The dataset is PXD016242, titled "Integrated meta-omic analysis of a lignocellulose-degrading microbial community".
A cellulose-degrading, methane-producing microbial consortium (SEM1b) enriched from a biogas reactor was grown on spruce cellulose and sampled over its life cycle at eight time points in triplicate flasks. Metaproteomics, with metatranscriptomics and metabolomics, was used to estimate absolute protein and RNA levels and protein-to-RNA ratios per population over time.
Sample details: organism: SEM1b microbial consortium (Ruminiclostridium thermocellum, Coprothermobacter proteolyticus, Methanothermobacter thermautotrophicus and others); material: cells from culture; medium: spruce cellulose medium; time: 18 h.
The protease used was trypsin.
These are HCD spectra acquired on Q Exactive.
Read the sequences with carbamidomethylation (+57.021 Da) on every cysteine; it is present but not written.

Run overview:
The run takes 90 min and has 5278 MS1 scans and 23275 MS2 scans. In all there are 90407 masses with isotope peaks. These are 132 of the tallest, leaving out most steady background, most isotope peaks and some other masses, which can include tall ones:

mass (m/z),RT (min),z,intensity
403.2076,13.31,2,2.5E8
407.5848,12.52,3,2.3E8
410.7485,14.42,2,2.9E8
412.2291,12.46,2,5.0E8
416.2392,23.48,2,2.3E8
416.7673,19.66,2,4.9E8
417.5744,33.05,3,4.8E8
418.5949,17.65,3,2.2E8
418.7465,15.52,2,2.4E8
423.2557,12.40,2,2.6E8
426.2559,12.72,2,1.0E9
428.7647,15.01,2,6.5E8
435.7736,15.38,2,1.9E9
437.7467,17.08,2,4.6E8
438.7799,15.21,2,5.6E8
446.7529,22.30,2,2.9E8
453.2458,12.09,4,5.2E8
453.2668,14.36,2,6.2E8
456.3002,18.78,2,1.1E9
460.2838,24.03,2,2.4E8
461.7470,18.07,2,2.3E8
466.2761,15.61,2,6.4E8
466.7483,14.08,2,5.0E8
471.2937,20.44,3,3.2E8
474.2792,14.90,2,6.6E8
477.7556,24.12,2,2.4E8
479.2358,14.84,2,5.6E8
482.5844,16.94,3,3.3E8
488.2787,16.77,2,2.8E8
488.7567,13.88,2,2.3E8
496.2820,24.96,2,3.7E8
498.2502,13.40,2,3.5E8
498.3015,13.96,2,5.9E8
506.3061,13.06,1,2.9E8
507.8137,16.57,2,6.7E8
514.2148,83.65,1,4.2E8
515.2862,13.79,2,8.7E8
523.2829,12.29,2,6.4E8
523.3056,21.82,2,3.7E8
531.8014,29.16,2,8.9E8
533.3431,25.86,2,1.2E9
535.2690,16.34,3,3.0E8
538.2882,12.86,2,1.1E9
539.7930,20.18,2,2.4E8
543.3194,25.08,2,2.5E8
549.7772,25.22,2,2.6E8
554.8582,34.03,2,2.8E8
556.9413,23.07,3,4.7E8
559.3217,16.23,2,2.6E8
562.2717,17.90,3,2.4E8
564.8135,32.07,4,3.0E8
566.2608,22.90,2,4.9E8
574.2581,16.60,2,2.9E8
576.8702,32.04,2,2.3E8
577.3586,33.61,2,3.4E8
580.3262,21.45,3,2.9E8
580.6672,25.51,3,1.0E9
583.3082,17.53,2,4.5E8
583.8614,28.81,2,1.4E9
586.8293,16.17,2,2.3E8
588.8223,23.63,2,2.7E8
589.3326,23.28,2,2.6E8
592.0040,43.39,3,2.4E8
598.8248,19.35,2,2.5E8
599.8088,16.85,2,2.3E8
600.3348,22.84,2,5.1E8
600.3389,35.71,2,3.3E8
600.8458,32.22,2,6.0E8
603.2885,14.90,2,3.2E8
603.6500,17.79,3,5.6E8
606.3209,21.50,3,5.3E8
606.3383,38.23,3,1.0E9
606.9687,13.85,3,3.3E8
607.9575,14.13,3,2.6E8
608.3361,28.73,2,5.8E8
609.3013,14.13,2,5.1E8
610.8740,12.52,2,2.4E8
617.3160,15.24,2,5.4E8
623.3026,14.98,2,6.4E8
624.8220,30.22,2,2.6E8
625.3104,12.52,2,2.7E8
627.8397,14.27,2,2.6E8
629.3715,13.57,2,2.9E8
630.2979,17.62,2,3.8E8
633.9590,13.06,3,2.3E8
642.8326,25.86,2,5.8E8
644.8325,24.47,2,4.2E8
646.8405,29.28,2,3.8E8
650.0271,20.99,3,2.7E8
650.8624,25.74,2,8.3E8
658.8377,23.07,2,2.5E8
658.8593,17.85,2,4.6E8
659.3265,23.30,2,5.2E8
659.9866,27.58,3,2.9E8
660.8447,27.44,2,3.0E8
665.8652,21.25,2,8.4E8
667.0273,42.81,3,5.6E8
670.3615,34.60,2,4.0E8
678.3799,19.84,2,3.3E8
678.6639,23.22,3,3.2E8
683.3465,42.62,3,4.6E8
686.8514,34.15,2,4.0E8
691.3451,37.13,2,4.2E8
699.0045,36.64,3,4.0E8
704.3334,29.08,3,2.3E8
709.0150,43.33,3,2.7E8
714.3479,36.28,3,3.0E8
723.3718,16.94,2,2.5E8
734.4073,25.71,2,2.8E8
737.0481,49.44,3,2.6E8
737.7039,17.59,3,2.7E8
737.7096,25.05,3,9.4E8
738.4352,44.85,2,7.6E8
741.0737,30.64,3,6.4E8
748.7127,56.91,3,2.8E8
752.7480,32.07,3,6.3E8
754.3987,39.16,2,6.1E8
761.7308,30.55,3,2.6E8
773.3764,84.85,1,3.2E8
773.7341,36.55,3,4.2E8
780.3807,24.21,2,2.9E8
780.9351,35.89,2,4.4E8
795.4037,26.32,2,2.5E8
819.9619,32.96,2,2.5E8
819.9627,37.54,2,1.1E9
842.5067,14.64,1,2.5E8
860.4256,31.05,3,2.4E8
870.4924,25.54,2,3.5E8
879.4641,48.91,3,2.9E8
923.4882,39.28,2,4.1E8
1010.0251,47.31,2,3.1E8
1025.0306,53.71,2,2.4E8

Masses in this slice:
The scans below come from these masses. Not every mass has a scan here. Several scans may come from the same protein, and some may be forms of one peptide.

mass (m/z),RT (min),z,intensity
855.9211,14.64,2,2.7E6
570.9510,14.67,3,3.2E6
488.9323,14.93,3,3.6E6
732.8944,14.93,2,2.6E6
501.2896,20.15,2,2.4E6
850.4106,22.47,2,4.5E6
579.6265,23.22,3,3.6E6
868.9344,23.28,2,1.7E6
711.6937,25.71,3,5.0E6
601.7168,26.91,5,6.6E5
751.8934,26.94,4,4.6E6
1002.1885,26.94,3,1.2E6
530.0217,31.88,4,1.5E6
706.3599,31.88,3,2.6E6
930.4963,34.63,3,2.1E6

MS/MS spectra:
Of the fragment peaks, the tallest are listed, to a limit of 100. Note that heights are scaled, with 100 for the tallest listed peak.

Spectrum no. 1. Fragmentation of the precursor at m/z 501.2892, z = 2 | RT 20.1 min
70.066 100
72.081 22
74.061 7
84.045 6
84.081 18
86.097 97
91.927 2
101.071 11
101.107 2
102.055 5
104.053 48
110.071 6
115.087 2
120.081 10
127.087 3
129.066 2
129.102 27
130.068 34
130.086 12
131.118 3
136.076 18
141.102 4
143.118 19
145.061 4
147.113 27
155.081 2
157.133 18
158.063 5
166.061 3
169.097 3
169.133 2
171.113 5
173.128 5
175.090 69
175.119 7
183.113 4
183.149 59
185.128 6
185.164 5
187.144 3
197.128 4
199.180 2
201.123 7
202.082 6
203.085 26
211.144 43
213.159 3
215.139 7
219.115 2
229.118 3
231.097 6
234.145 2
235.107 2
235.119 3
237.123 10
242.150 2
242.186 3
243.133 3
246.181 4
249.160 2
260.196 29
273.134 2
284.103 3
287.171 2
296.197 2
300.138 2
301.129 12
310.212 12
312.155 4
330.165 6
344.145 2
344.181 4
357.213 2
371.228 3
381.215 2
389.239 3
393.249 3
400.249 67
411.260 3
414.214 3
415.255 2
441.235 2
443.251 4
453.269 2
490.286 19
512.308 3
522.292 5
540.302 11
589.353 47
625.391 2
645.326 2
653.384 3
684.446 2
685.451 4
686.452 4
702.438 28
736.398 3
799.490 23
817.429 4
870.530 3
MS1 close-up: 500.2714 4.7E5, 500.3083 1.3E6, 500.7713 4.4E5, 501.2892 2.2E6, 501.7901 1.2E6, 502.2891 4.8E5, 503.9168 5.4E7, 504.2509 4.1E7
Matched peaks: y1 at 147.113 | y2 at 260.196 | y3 at 389.239 | y4 at 490.286 | y5 at 589.353 | y6 at 702.438 | y7 at 799.490 | y7^2 at 400.249 | y8 at 870.530 | b2 at 203.085 | b3 at 300.138 | y1-H2O at 129.102 | y1-NH3 at 130.086 | y2-H2O at 242.186 | y3-H2O at 371.228 | a2 at 175.090 | internal AP-CO at 141.102 | internal AP at 169.097 | internal VT-CO at 173.128 | internal VT-H2O at 183.113 | internal PL-CO at 183.149 | internal LV-CO at 185.164 | internal VT at 201.123 | internal PL at 211.144 | internal LV at 213.159 | internal EL-CO at 215.139 | internal TE at 231.097 | internal EL at 243.133 | internal PLV at 310.212 | internal VTE-H2O at 312.155 | internal VTE at 330.165 | internal TEL at 344.181 | internal PLVT at 411.260 | internal LVTE at 443.251 | internal PLVTE at 540.302 | internal PLVTEL at 653.384 | imm(P) at 70.066 | imm(V) at 72.081 | imm(T) at 74.061 | imm(E-H2O) at 84.045 | imm(K-NH3) at 84.081 | imm(L/I) at 86.097 | imm(K) at 101.107 | imm(E) at 102.055 | imm(M) at 104.053
Match: MAPLVTELK
How sure: almost certain, 99%

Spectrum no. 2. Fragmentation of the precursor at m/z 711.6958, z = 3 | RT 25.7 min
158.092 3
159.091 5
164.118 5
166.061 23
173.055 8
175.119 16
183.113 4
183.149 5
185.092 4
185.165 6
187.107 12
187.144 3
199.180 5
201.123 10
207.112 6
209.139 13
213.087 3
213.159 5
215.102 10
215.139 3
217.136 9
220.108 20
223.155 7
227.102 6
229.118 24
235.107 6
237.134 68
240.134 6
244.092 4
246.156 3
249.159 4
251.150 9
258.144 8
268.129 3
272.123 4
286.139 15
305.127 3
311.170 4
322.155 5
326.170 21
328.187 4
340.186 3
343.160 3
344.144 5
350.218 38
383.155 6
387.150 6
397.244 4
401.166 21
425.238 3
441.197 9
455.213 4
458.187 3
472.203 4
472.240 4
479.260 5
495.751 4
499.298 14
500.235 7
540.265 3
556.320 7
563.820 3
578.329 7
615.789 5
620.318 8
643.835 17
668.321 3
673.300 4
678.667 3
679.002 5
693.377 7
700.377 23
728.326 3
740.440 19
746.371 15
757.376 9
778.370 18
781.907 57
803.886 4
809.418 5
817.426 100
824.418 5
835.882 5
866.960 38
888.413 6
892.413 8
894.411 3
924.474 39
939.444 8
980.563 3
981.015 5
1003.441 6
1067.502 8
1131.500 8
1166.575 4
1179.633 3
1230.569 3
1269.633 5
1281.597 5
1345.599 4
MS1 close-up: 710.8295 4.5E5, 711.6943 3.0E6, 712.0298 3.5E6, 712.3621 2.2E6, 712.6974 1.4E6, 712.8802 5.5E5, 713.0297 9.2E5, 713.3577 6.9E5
Matched peaks: y1 at 175.119 | y2 at 246.156 | y5 at 620.318 | y6 at 757.376 | y7 at 888.413 | y8 at 1003.441 | y9 at 1131.500 | y10 at 1230.569 | y10^2 at 615.789 | y11 at 1345.599 | y11^2 at 673.300 | y13^2 at 778.370 | y14^2 at 835.882 | y17^3 at 678.667 | b2 at 237.134 | b3 at 350.218 | b5 at 578.329 | y1-NH3 at 158.092 | y5-CH4SO at 556.320 | y6-CH4SO at 693.377 | y7-CH4SO at 824.418 | y8-CH4SO at 939.444 | y9-CH4SO at 1067.502 | y10-CH4SO at 1166.575 | y11-CH4SO at 1281.597 | y13-CH4SO^2 at 746.371 | y14-CH4SO^2 at 803.886 | a2 at 209.139 | internal IDP at 326.170 | internal LDV at 328.187 | internal DVQ at 343.160 | internal PLDV at 425.238 | internal DPLD at 441.197 | internal DVQD at 458.187 | internal HLID at 479.260 | internal PLDVQD at 668.321 | y17^3+i at 679.002
Match: VHLIDPLDVQDMHNLM[+15.9949]AR
How sure: highly likely, 90%
Further peaks fit a co-eluting peptide: GDLDVAYLCETRPVLQGAR/3 at m/z 711.70, with b2 at 173.055 | b3 at 286.139 | b4 at 401.166 | b5 at 500.235 | y7 at 740.440

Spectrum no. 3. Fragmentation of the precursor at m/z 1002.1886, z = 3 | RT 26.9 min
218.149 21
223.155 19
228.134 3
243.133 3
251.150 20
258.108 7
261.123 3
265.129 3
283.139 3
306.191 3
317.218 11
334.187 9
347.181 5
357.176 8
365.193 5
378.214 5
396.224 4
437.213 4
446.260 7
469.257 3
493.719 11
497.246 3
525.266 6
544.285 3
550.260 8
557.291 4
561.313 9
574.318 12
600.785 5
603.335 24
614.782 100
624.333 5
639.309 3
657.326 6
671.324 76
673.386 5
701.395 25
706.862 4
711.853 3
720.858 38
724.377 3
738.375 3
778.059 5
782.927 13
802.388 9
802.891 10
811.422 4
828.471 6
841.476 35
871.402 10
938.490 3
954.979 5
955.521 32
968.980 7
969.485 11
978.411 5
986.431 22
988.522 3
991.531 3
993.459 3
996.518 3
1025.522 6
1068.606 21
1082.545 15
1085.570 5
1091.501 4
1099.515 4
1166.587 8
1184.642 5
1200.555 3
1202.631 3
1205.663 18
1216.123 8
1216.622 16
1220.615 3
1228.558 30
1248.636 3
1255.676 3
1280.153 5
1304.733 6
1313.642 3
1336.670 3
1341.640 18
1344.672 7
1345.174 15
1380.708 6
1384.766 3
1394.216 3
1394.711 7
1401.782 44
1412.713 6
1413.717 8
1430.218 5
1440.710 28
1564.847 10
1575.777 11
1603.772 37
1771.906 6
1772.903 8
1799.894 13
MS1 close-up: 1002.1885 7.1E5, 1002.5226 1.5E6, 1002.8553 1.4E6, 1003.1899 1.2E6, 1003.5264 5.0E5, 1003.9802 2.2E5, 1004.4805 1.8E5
Matched peaks: y2 at 218.149 | y3 at 317.218 | y4 at 446.260 | y5 at 574.318 | y6 at 673.386 | y8 at 841.476 | y9 at 955.521 | y10 at 1068.606 | y11 at 1205.663 | y11^2 at 603.335 | y12 at 1304.733 | y13 at 1401.782 | y13^2 at 701.395 | y14 at 1564.847 | y14^2 at 782.927 | b2 at 251.150 | b4 at 437.213 | b7 at 871.402 | b8 at 986.431 | b8^2 at 493.719 | b9 at 1099.515 | b9^2 at 550.260 | b10 at 1228.558 | b10^2 at 614.782 | b11 at 1341.640 | b11^2 at 671.324 | b12 at 1440.710 | b12^2 at 720.858 | b13 at 1603.772 | b13^2 at 802.388 | b15 at 1799.894 | b16^2 at 968.980 | b17^2 at 1025.522 | b18^2 at 1082.545 | b20^2 at 1166.587 | b21^2 at 1216.123 | b22^2 at 1280.153 | b23^2 at 1344.672 | b24^2 at 1394.216 | y5-NH3 at 557.291 | y9-NH3 at 938.490 | y9-H2O^2 at 469.257 | y13-NH3 at 1384.766 | b12-H2O^2 at 711.853 | a2 at 223.155 | a10 at 1200.555 | a11 at 1313.642 | a12 at 1412.713 | a13 at 1575.777 | a15 at 1771.906 | precursor-NH3^3 at 996.518 | internal LN at 228.134 | internal IE at 243.133 | internal QE at 258.108 | internal YP at 261.123 | internal NPA at 283.139 | internal PVH at 334.187 | internal VQE at 357.176 | internal HLN at 365.193 | internal LNPA at 396.224 | internal PAVQE at 525.266 | internal PVHLN at 561.313 | internal PAVQEV at 624.333 | b13^2+i at 802.891 | b16^2+i at 969.485 | b21^2+i at 1216.622 | b23^2+i at 1345.174 | b24^2+i at 1394.711 | a12+i at 1413.717 | a15+i at 1772.903
Match: HIADRYDDIEIVYPVHLNPAVQEVAK
How sure: almost certain, 99%

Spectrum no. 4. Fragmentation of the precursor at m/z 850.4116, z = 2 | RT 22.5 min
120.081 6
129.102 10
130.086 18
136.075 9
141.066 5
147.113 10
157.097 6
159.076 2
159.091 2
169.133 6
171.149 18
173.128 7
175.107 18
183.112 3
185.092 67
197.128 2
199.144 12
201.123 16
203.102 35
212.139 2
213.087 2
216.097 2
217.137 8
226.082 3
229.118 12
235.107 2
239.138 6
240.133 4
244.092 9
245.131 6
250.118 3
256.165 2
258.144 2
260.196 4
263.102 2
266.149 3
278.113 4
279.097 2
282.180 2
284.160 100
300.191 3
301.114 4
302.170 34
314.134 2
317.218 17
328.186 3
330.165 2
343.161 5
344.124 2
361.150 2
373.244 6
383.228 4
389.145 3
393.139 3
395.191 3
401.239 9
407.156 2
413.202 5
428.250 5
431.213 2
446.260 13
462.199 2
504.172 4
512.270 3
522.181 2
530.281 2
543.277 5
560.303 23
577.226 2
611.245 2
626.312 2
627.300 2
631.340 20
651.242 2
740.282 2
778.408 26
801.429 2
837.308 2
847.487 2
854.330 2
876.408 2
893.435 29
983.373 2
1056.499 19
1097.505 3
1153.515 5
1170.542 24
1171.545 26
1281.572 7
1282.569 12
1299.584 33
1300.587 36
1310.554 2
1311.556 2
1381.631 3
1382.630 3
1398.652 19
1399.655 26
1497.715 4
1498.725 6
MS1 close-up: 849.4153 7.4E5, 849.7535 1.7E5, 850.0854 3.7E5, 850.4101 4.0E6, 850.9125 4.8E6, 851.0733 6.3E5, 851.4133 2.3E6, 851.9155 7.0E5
Matched peaks: y1 at 147.113 | y2 at 260.196 | y3 at 317.218 | y4 at 446.260 | y5 at 560.303 | y6 at 631.340 | y7 at 778.408 | y8 at 893.435 | y9 at 1056.499 | y10 at 1170.542 | y11 at 1299.584 | y12 at 1398.652 | y13 at 1497.715 | b2 at 203.102 | b3 at 302.170 | b4 at 401.239 | b5 at 530.281 | y1-H2O at 129.102 | y1-NH3 at 130.086 | y3-NH3 at 300.191 | y4-H2O at 428.250 | y5-NH3 at 543.277 | y8-NH3 at 876.408 | y10-NH3 at 1153.515 | y11-H2O at 1281.572 | y12-NH3 at 1381.631 | b2-H2O at 185.092 | b3-H2O at 284.160 | b4-H2O at 383.228 | b5-H2O at 512.270 | b6-H2O at 626.312 | b6-NH3 at 627.300 | a2 at 175.107 | a4 at 373.244 | internal VV-CO at 171.149 | internal TV-CO at 173.128 | internal TV-H2O at 183.112 | internal VV at 199.144 | internal TV at 201.123 | internal EN-CO at 216.097 | internal EN-H2O at 226.082 | internal VE at 229.118 | internal DF-CO at 235.107 | internal EN at 244.092 | internal NY-CO at 250.118 | internal DF at 263.102 | internal NY at 278.113 | internal YD at 279.097 | internal NEG at 301.114 | internal VVE at 328.186 | internal VEN at 343.161 | internal ENY-H2O at 389.145 | internal NYD at 393.139 | internal ENY at 407.156 | internal FANE at 462.199 | internal ENYD at 522.181 | imm(F) at 120.081 | imm(Y) at 136.075 | y10+i at 1171.545 | y11+i at 1300.587 | y12-NH3+i at 1382.630 | y12+i at 1399.655 | y13+i at 1498.725
Match: TTVVENYDFANEGLK
How sure: almost certain, 99%

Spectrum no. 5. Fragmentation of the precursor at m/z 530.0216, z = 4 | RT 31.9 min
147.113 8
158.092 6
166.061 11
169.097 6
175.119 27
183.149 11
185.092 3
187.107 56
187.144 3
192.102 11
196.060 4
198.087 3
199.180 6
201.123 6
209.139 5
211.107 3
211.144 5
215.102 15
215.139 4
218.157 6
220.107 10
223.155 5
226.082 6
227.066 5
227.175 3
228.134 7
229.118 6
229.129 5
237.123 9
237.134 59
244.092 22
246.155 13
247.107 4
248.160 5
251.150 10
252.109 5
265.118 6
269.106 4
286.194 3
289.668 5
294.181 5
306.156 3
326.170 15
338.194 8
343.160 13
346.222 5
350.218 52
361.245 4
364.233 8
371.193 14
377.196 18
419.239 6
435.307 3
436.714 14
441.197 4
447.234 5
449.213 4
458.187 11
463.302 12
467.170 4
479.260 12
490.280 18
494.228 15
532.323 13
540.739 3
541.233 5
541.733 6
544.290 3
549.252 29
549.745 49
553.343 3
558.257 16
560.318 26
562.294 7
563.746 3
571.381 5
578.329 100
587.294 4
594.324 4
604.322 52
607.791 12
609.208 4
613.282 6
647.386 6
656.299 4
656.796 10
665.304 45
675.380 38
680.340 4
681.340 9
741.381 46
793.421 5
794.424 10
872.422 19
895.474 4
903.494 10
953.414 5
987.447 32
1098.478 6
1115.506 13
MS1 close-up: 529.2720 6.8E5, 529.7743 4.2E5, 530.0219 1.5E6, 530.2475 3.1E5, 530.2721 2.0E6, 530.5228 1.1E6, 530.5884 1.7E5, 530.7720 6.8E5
Compared with scan 2, the neutral mass is about 16.01 Da lighter. Recurring here: that scan's b2, b3, b5, y1 and y2. Shifted by that mass: that scan's y5 to 604.322, y6 to 741.381, y7 to 872.422, y8 to 987.447, y9 to 1115.506.
Matched peaks: y1 at 175.119 | y2 at 246.155 | y3 at 377.196 | y4 at 490.280 | y5 at 604.322 | y6 at 741.381 | y6^2 at 371.193 | y7 at 872.422 | y7^2 at 436.714 | y8 at 987.447 | y8^2 at 494.228 | y9 at 1115.506 | y9^2 at 558.257 | y10^2 at 607.791 | y11^2 at 665.304 | b2 at 237.134 | b3 at 350.218 | b4 at 463.302 | b5 at 578.329 | b5^2 at 289.668 | b6 at 675.380 | b6^2 at 338.194 | b8 at 903.494 | y1-NH3 at 158.092 | y2-NH3 at 229.129 | y5-NH3 at 587.294 | y9-NH3 at 1098.478 | y9-H2O^2 at 549.252 | y9-NH3^2 at 549.745 | y11-H2O^2 at 656.299 | y11-NH3^2 at 656.796 | b5-H2O at 560.318 | b12-NH3^2 at 680.340 | a2 at 209.139 | a4 at 435.307 | a6 at 647.386 | internal PL-CO at 183.149 | internal DV-CO at 187.107 | internal LI-CO at 199.180 | internal ID-CO at 201.123 | internal PL at 211.144 | internal DV at 215.102 | internal HL-CO at 223.155 | internal LI at 227.175 | internal VQ at 228.134 | internal ID at 229.118 | internal QD at 244.092 | internal HL at 251.150 | internal HN at 252.109 | internal MH at 269.106 | internal IDP at 326.170 | internal DVQ at 343.160 | internal HLI at 364.233 | internal DPLD at 441.197 | internal DVQD at 458.187 | internal HLID at 479.260
Match: VHLIDPLDVQDMHNLMAR
How sure: almost certain, 99%

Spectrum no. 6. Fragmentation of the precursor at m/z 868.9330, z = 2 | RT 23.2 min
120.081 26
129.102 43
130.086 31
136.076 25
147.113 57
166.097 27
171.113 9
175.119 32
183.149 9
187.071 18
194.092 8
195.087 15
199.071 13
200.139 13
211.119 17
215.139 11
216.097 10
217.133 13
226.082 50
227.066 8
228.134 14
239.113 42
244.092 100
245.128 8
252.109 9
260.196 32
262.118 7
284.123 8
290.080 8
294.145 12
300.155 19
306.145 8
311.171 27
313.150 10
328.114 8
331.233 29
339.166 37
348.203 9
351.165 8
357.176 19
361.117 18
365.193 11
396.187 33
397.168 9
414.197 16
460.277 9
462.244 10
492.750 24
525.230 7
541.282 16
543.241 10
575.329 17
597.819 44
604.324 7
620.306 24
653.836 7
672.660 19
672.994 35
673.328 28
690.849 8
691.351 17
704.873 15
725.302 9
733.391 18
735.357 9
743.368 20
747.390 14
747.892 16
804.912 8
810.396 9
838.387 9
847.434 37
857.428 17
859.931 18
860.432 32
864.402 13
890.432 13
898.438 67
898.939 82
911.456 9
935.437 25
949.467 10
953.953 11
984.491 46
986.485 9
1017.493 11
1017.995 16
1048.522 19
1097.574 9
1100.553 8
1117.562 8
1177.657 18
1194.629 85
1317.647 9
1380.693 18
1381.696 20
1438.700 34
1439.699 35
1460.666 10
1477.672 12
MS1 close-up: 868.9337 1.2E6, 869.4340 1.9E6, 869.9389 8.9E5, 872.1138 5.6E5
Matched peaks: y1 at 147.113 | y2 at 260.196 | y3 at 331.233 | y4 at 460.277 | y5 at 620.306 | y6 at 733.391 | y7 at 847.434 | y8 at 984.491 | y8^2 at 492.750 | y9 at 1097.574 | y10 at 1194.629 | y10^2 at 597.819 | y12 at 1380.693 | y12^2 at 690.849 | y13^2 at 747.390 | b2 at 244.092 | b3 at 357.176 | b4 at 414.197 | b5 at 543.241 | b8 at 890.432 | b10 at 1117.562 | b13 at 1477.672 | y1-H2O at 129.102 | y1-NH3 at 130.086 | b2-H2O at 226.082 | b2-NH3 at 227.066 | b3-H2O at 339.166 | b4-H2O at 396.187 | b4-NH3 at 397.168 | b5-H2O at 525.230 | a2 at 216.097 | precursor-H2O^2 at 859.931 | internal LG at 171.113 | internal GE at 187.071 | internal NL-CO at 200.139 | internal NL at 228.134 | internal HN at 252.109 | internal GEP at 284.123 | internal CE at 290.080 | internal LGE at 300.155 | internal PLH at 348.203 | internal CEA at 361.117 | internal LHN at 365.193 | internal PLHN at 462.244 | internal PLHNI at 575.329 | internal PLHNIC at 735.357 | y13^2+i at 747.892 | precursor-H2O^2+i at 860.432 | y12+i at 1381.696
Match: ENLGEPLHNICEALK
How sure: almost certain, 99%

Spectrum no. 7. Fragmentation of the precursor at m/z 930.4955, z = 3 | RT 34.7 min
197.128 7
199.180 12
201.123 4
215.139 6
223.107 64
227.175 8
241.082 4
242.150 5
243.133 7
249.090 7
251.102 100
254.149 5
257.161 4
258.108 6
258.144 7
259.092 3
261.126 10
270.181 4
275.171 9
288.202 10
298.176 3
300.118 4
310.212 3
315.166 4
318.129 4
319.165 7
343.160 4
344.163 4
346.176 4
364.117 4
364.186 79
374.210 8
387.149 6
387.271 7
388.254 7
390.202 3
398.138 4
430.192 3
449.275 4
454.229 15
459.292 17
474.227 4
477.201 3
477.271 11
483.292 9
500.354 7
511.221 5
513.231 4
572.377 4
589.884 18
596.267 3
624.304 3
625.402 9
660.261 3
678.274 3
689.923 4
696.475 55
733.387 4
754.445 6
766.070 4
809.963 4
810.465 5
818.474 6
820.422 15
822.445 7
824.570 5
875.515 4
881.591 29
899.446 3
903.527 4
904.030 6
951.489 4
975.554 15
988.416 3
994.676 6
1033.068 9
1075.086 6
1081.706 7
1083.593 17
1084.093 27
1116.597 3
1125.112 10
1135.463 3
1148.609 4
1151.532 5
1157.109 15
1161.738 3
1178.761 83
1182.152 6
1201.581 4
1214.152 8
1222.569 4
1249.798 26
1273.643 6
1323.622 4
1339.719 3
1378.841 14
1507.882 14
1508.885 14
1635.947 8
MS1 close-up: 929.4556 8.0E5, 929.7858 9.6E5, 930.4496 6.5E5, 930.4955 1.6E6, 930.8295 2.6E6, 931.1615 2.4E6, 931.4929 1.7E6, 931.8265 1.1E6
Matched peaks: y2 at 288.202 | y3 at 387.271 | y4 at 500.354 | y6 at 696.475 | y7 at 824.570 | y8 at 881.591 | y9 at 994.676 | y10 at 1081.706 | y11 at 1178.761 | y11^2 at 589.884 | y12 at 1249.798 | y12^2 at 625.402 | y13 at 1378.841 | y13^2 at 689.923 | y14 at 1507.882 | y14^2 at 754.445 | y15 at 1635.947 | y15^2 at 818.474 | y17^2 at 903.527 | y19^2 at 975.554 | y20^2 at 1033.068 | y21^2 at 1083.593 | y22^2 at 1157.109 | b2 at 251.102 | b3 at 364.186 | b4 at 477.271 | b5 at 624.304 | y11-NH3 at 1161.738 | y15-NH3^2 at 809.963 | y21-NH3^2 at 1075.086 | y22-CH4SO^2 at 1125.112 | b3-H2O at 346.176 | a2 at 223.107 | a4 at 449.275 | internal PV at 197.128 | internal LI-CO at 199.180 | internal SL at 201.123 | internal LI at 227.175 | internal EE-H2O at 241.082 | internal LQ at 242.150 | internal M[+15.9949]T at 249.090 | internal QE at 258.108 | internal SLG at 258.144 | internal EE at 259.092 | internal IM[+15.9949] at 261.126 | internal PSL at 298.176 | internal PVL at 310.212 | internal SGGL at 315.166 | internal M[+15.9949]TD at 364.117 | internal LIM[+15.9949] at 374.210 | internal QEE at 387.149 | internal IM[+15.9949]TD at 477.201 | internal PSLGK at 483.292 | y15-NH3^2+i at 810.465 | y17^2+i at 904.030 | y21^2+i at 1084.093 | y14+i at 1508.885
Match: SYLIM[+15.9949]TDSGGLQEEAPSLGKPVLVLR
How sure: almost certain, 99%

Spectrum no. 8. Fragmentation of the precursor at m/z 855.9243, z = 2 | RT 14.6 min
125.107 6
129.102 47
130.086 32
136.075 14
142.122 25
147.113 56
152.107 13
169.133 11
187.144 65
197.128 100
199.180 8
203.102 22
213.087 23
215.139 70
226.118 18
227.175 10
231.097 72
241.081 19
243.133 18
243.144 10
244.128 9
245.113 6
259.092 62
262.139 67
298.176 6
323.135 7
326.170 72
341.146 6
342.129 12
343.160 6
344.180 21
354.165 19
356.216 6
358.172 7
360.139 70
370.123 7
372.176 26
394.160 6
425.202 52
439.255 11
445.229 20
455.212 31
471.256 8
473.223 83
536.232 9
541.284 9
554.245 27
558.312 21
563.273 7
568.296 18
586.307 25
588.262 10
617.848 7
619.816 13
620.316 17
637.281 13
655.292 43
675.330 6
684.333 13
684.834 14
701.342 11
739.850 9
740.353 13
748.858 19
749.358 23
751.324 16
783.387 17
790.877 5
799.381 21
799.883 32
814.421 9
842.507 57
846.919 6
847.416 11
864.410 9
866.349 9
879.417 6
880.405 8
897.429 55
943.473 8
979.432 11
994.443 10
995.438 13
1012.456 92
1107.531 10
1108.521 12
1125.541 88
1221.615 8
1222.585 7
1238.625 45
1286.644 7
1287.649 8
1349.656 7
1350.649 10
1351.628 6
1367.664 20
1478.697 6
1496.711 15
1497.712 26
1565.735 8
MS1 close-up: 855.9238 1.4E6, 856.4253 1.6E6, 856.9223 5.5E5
Matched peaks: y1 at 147.113 | y2 at 262.139 | y3 at 425.202 | y4 at 554.245 | y5 at 655.292 | y6 at 783.387 | y7 at 897.429 | y8 at 1012.456 | y9 at 1125.541 | y9^2 at 563.273 | y10 at 1238.625 | y10^2 at 619.816 | y11 at 1367.664 | y11^2 at 684.333 | y12 at 1496.711 | y12^2 at 748.858 | y13^2 at 799.381 | b2 at 215.139 | b3 at 344.180 | b4 at 473.223 | b5 at 586.307 | b7 at 814.421 | b11 at 1286.644 | y1-H2O at 129.102 | y1-NH3 at 130.086 | y2-H2O at 244.128 | y2-NH3 at 245.113 | y4-H2O at 536.232 | y5-H2O at 637.281 | y7-H2O at 879.417 | y7-NH3 at 880.405 | y8-H2O at 994.443 | y8-NH3 at 995.438 | y9-H2O at 1107.531 | y9-NH3 at 1108.521 | y11-H2O at 1349.656 | y11-NH3 at 1350.649 | y11-H2O^2 at 675.330 | y12-H2O at 1478.697 | y12-H2O^2 at 739.850 | b2-H2O at 197.128 | b3-H2O at 326.170 | b4-H2O at 455.212 | b5-H2O at 568.296 | a2 at 187.144 | a4 at 445.229 | a5 at 558.312 | precursor-H2O^2 at 846.919 | precursor-NH3^2 at 847.416 | internal LL-CO at 199.180 | internal TE-CO at 203.102 | internal TE-H2O at 213.087 | internal LL at 227.175 | internal TE at 231.097 | internal EE-H2O at 241.081 | internal EL at 243.133 | internal NK at 243.144 | internal EE at 259.092 | internal TEE-H2O at 342.129 | internal LDN at 343.160 | internal EEL-H2O at 354.165 | internal ELL at 356.216 | internal DNK at 358.172 | internal TEE at 360.139 | internal EEL at 372.176 | internal TEY at 394.160 | internal LDNK at 471.256 | imm(Y) at 136.075 | y10^2+i at 620.316 | y11^2+i at 684.834 | y12-H2O^2+i at 740.353 | y12^2+i at 749.358 | y13^2+i at 799.883 | b11+i at 1287.649 | y12+i at 1497.712
Match: LTEELLDNKTEYDK
How sure: almost certain, 99%

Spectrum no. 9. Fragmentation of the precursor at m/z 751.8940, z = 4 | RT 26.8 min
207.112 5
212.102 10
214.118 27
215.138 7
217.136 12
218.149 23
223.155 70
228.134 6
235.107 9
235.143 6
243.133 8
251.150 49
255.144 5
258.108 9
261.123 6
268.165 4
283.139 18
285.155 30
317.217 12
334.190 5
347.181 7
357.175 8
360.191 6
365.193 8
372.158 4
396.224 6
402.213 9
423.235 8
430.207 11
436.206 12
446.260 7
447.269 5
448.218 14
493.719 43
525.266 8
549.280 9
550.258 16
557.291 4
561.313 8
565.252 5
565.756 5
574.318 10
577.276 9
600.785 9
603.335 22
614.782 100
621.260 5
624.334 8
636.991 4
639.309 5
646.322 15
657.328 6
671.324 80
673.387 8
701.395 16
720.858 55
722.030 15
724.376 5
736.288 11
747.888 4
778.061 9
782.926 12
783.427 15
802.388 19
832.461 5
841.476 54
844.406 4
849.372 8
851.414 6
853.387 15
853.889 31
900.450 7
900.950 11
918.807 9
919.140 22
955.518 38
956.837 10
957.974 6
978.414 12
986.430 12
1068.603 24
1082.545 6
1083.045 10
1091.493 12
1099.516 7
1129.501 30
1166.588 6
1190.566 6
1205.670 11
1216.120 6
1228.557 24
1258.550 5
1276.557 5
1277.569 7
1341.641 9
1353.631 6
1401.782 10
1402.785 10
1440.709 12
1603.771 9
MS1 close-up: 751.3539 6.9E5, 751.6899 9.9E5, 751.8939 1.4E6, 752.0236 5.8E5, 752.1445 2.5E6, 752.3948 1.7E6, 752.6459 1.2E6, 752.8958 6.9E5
The same neutral mass as scan 3, in a different charge state and at about the same time. Recurring here: that scan's y8, y9, y10, y11, y11^2, y13, y13^2 and y14^2.
Matched peaks: y2 at 218.149 | y3 at 317.217 | y4 at 446.260 | y5 at 574.318 | y6 at 673.387 | y8 at 841.476 | y9 at 955.518 | y10 at 1068.603 | y11 at 1205.670 | y11^2 at 603.335 | y13 at 1401.782 | y13^2 at 701.395 | y14^2 at 782.926 | y15^2 at 832.461 | y24^3 at 918.807 | b2 at 251.150 | b7^2 at 436.206 | b8 at 986.430 | b8^2 at 493.719 | b9 at 1099.516 | b9^2 at 550.258 | b10 at 1228.557 | b10^2 at 614.782 | b11 at 1341.641 | b11^2 at 671.324 | b12 at 1440.709 | b12^2 at 720.858 | b13 at 1603.771 | b13^2 at 802.388 | b15^2 at 900.450 | b16^3 at 646.322 | b18^2 at 1082.545 | b18^3 at 722.030 | b20^2 at 1166.588 | b20^3 at 778.061 | b21^2 at 1216.120 | y5-NH3 at 557.291 | b7-H2O at 853.387 | a2 at 223.155 | internal NP at 212.102 | internal IE-CO at 215.138 | internal LN at 228.134 | internal IE at 243.133 | internal QE at 258.108 | internal YP at 261.123 | internal PAV at 268.165 | internal NPA at 283.139 | internal PVH at 334.190 | internal VQE at 357.175 | internal VYP at 360.191 | internal HLN at 365.193 | internal LNPA at 396.224 | internal PVHL at 447.269 | internal PAVQE at 525.266 | internal PVHLN at 561.313 | internal PAVQEV at 624.334 | y14^2+i at 783.427 | b15^2+i at 900.950 | y24^3+i at 919.140 | b18^2+i at 1083.045 | y13+i at 1402.785
Match: HIADRYDDIEIVYPVHLNPAVQEVAK
How sure: almost certain, 99%

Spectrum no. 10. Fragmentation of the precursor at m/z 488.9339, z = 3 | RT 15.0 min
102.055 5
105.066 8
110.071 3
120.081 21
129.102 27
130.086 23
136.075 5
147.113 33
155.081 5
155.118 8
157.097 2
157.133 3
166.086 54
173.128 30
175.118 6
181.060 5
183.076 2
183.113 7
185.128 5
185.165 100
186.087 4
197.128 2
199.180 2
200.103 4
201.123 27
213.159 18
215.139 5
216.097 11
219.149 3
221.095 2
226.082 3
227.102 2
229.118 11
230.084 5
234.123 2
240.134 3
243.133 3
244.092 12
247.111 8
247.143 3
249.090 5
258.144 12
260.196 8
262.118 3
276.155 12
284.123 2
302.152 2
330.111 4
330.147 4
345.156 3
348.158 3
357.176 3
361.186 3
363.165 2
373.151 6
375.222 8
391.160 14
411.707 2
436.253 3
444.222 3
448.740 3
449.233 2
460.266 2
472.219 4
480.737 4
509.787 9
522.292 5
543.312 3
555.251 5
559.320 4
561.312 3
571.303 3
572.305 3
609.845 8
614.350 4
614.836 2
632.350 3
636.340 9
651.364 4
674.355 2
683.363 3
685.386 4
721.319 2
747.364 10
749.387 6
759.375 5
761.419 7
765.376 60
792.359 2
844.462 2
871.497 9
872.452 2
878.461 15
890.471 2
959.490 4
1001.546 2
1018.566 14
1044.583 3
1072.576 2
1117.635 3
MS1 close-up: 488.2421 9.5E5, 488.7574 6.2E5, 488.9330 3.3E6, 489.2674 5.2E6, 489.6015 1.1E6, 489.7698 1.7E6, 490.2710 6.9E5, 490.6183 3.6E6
Matched peaks: y1 at 147.113 | y2 at 260.196 | y8 at 871.497 | y8^2 at 436.253 | y9 at 1018.566 | y9^2 at 509.787 | y10 at 1117.635 | y10^2 at 559.320 | y11^2 at 609.845 | y12^2 at 683.363 | b2 at 247.111 | b3 at 348.158 | y1-H2O at 129.102 | y1-NH3 at 130.086 | y9-NH3 at 1001.546 | y12-CH4SO^2 at 651.364 | y12-H2O^2 at 674.355 | b2-CH4SO at 183.113 | b3-H2O at 330.147 | b8-CH4SO at 844.462 | imm(E) at 102.055 | imm(F) at 120.081
Match: VM[+15.9949]TVFGTRPEAIK
How sure: almost certain, 99%

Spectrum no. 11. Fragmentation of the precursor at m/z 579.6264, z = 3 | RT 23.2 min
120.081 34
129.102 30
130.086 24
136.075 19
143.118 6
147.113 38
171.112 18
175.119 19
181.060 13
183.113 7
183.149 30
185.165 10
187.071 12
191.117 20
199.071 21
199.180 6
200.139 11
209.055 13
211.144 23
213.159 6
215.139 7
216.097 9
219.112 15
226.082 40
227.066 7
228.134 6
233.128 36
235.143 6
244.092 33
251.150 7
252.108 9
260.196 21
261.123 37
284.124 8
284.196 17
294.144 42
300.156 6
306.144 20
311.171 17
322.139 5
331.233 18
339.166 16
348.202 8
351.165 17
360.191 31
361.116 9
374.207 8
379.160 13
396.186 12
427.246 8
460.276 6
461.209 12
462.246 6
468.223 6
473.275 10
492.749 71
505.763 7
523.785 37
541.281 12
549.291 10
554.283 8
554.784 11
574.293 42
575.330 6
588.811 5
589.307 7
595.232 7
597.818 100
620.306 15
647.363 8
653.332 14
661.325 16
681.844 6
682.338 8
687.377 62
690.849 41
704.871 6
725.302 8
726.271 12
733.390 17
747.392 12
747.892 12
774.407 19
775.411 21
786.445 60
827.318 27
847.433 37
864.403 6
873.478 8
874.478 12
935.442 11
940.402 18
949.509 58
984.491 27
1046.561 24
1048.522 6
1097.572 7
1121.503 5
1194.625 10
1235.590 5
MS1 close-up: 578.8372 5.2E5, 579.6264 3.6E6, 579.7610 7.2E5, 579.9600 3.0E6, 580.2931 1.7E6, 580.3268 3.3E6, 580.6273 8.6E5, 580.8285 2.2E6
The same neutral mass as scan 6, at another charge and at about the same time. Shared peaks include that scan's y7, y8, y8^2, y9, y10, y10^2, y12^2 and y13^2.
Matched peaks: y1 at 147.113 | y2 at 260.196 | y3 at 331.233 | y4 at 460.276 | y5 at 620.306 | y6 at 733.390 | y7 at 847.433 | y8 at 984.491 | y8^2 at 492.749 | y9 at 1097.572 | y9^2 at 549.291 | y10 at 1194.625 | y10^2 at 597.818 | y12^2 at 690.849 | y13^2 at 747.392 | b2 at 244.092 | y1-H2O at 129.102 | y1-NH3 at 130.086 | y10-H2O^2 at 588.811 | y10-NH3^2 at 589.307 | y11-H2O^2 at 653.332 | y12-H2O^2 at 681.844 | y12-NH3^2 at 682.338 | b2-H2O at 226.082 | b2-NH3 at 227.066 | b3-H2O at 339.166 | b4-H2O at 396.186 | a2 at 216.097 | internal GEP at 284.124 | internal LGE at 300.156 | internal PLH at 348.202 | internal CEA at 361.116 | internal PLHN at 462.246 | internal PLHNI at 575.330 | y13^2+i at 747.892
Match: ENLGEPLHNICEALK
How sure: almost certain, 99%

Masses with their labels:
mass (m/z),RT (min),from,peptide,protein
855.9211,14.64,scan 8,LTEELLDNKTEYDK,UDP-N-acetylglucosamine 2-epimerase (non-hydrolyzing) (A3DIM2)
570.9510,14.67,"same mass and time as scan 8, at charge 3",LTEELLDNKTEYDK,UDP-N-acetylglucosamine 2-epimerase (non-hydrolyzing) (A3DIM2)
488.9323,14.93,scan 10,VM[+15.9949]TVFGTRPEAIK,UDP-N-acetylglucosamine 2-epimerase (non-hydrolyzing) (A3DIM2)
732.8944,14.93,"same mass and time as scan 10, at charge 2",VM[+15.9949]TVFGTRPEAIK,UDP-N-acetylglucosamine 2-epimerase (non-hydrolyzing) (A3DIM2)
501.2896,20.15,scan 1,MAPLVTELK,UDP-N-acetylglucosamine 2-epimerase (non-hydrolyzing) (A3DIM2)
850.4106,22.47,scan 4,TTVVENYDFANEGLK,UDP-N-acetylglucosamine 2-epimerase (non-hydrolyzing) (A3DIM2)
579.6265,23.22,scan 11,ENLGEPLHNICEALK,UDP-N-acetylglucosamine 2-epimerase (non-hydrolyzing) (A3DIM2)
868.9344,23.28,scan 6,ENLGEPLHNICEALK,UDP-N-acetylglucosamine 2-epimerase (non-hydrolyzing) (A3DIM2)
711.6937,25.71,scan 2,VHLIDPLDVQDMHNLM[+15.9949]AR,UDP-N-acetylglucosamine 2-epimerase (non-hydrolyzing) (A3DIM2)
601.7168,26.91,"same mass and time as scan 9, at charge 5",HIADRYDDIEIVYPVHLNPAVQEVAK,UDP-N-acetylglucosamine 2-epimerase (non-hydrolyzing) (A3DIM2)
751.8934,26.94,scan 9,HIADRYDDIEIVYPVHLNPAVQEVAK,UDP-N-acetylglucosamine 2-epimerase (non-hydrolyzing) (A3DIM2)
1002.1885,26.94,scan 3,HIADRYDDIEIVYPVHLNPAVQEVAK,UDP-N-acetylglucosamine 2-epimerase (non-hydrolyzing) (A3DIM2)
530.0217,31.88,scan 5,VHLIDPLDVQDMHNLMAR,UDP-N-acetylglucosamine 2-epimerase (non-hydrolyzing) (A3DIM2)
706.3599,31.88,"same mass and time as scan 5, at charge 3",VHLIDPLDVQDMHNLMAR,UDP-N-acetylglucosamine 2-epimerase (non-hydrolyzing) (A3DIM2)
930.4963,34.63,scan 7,SYLIM[+15.9949]TDSGGLQEEAPSLGKPVLVLR,UDP-N-acetylglucosamine 2-epimerase (non-hydrolyzing) (A3DIM2)

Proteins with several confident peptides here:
- Scans 1, 2, 3, 4, 5, 6, 7, 8, 9, 10 and 11: 8 peptides of UDP-N-acetylglucosamine 2-epimerase (non-hydrolyzing) (Cthe_2601, A3DIM2, Acetivibrio thermocellus). These scans cover residues 6-27, 182-196, 213-253, 262-305 and 332-345 of its 384 residues.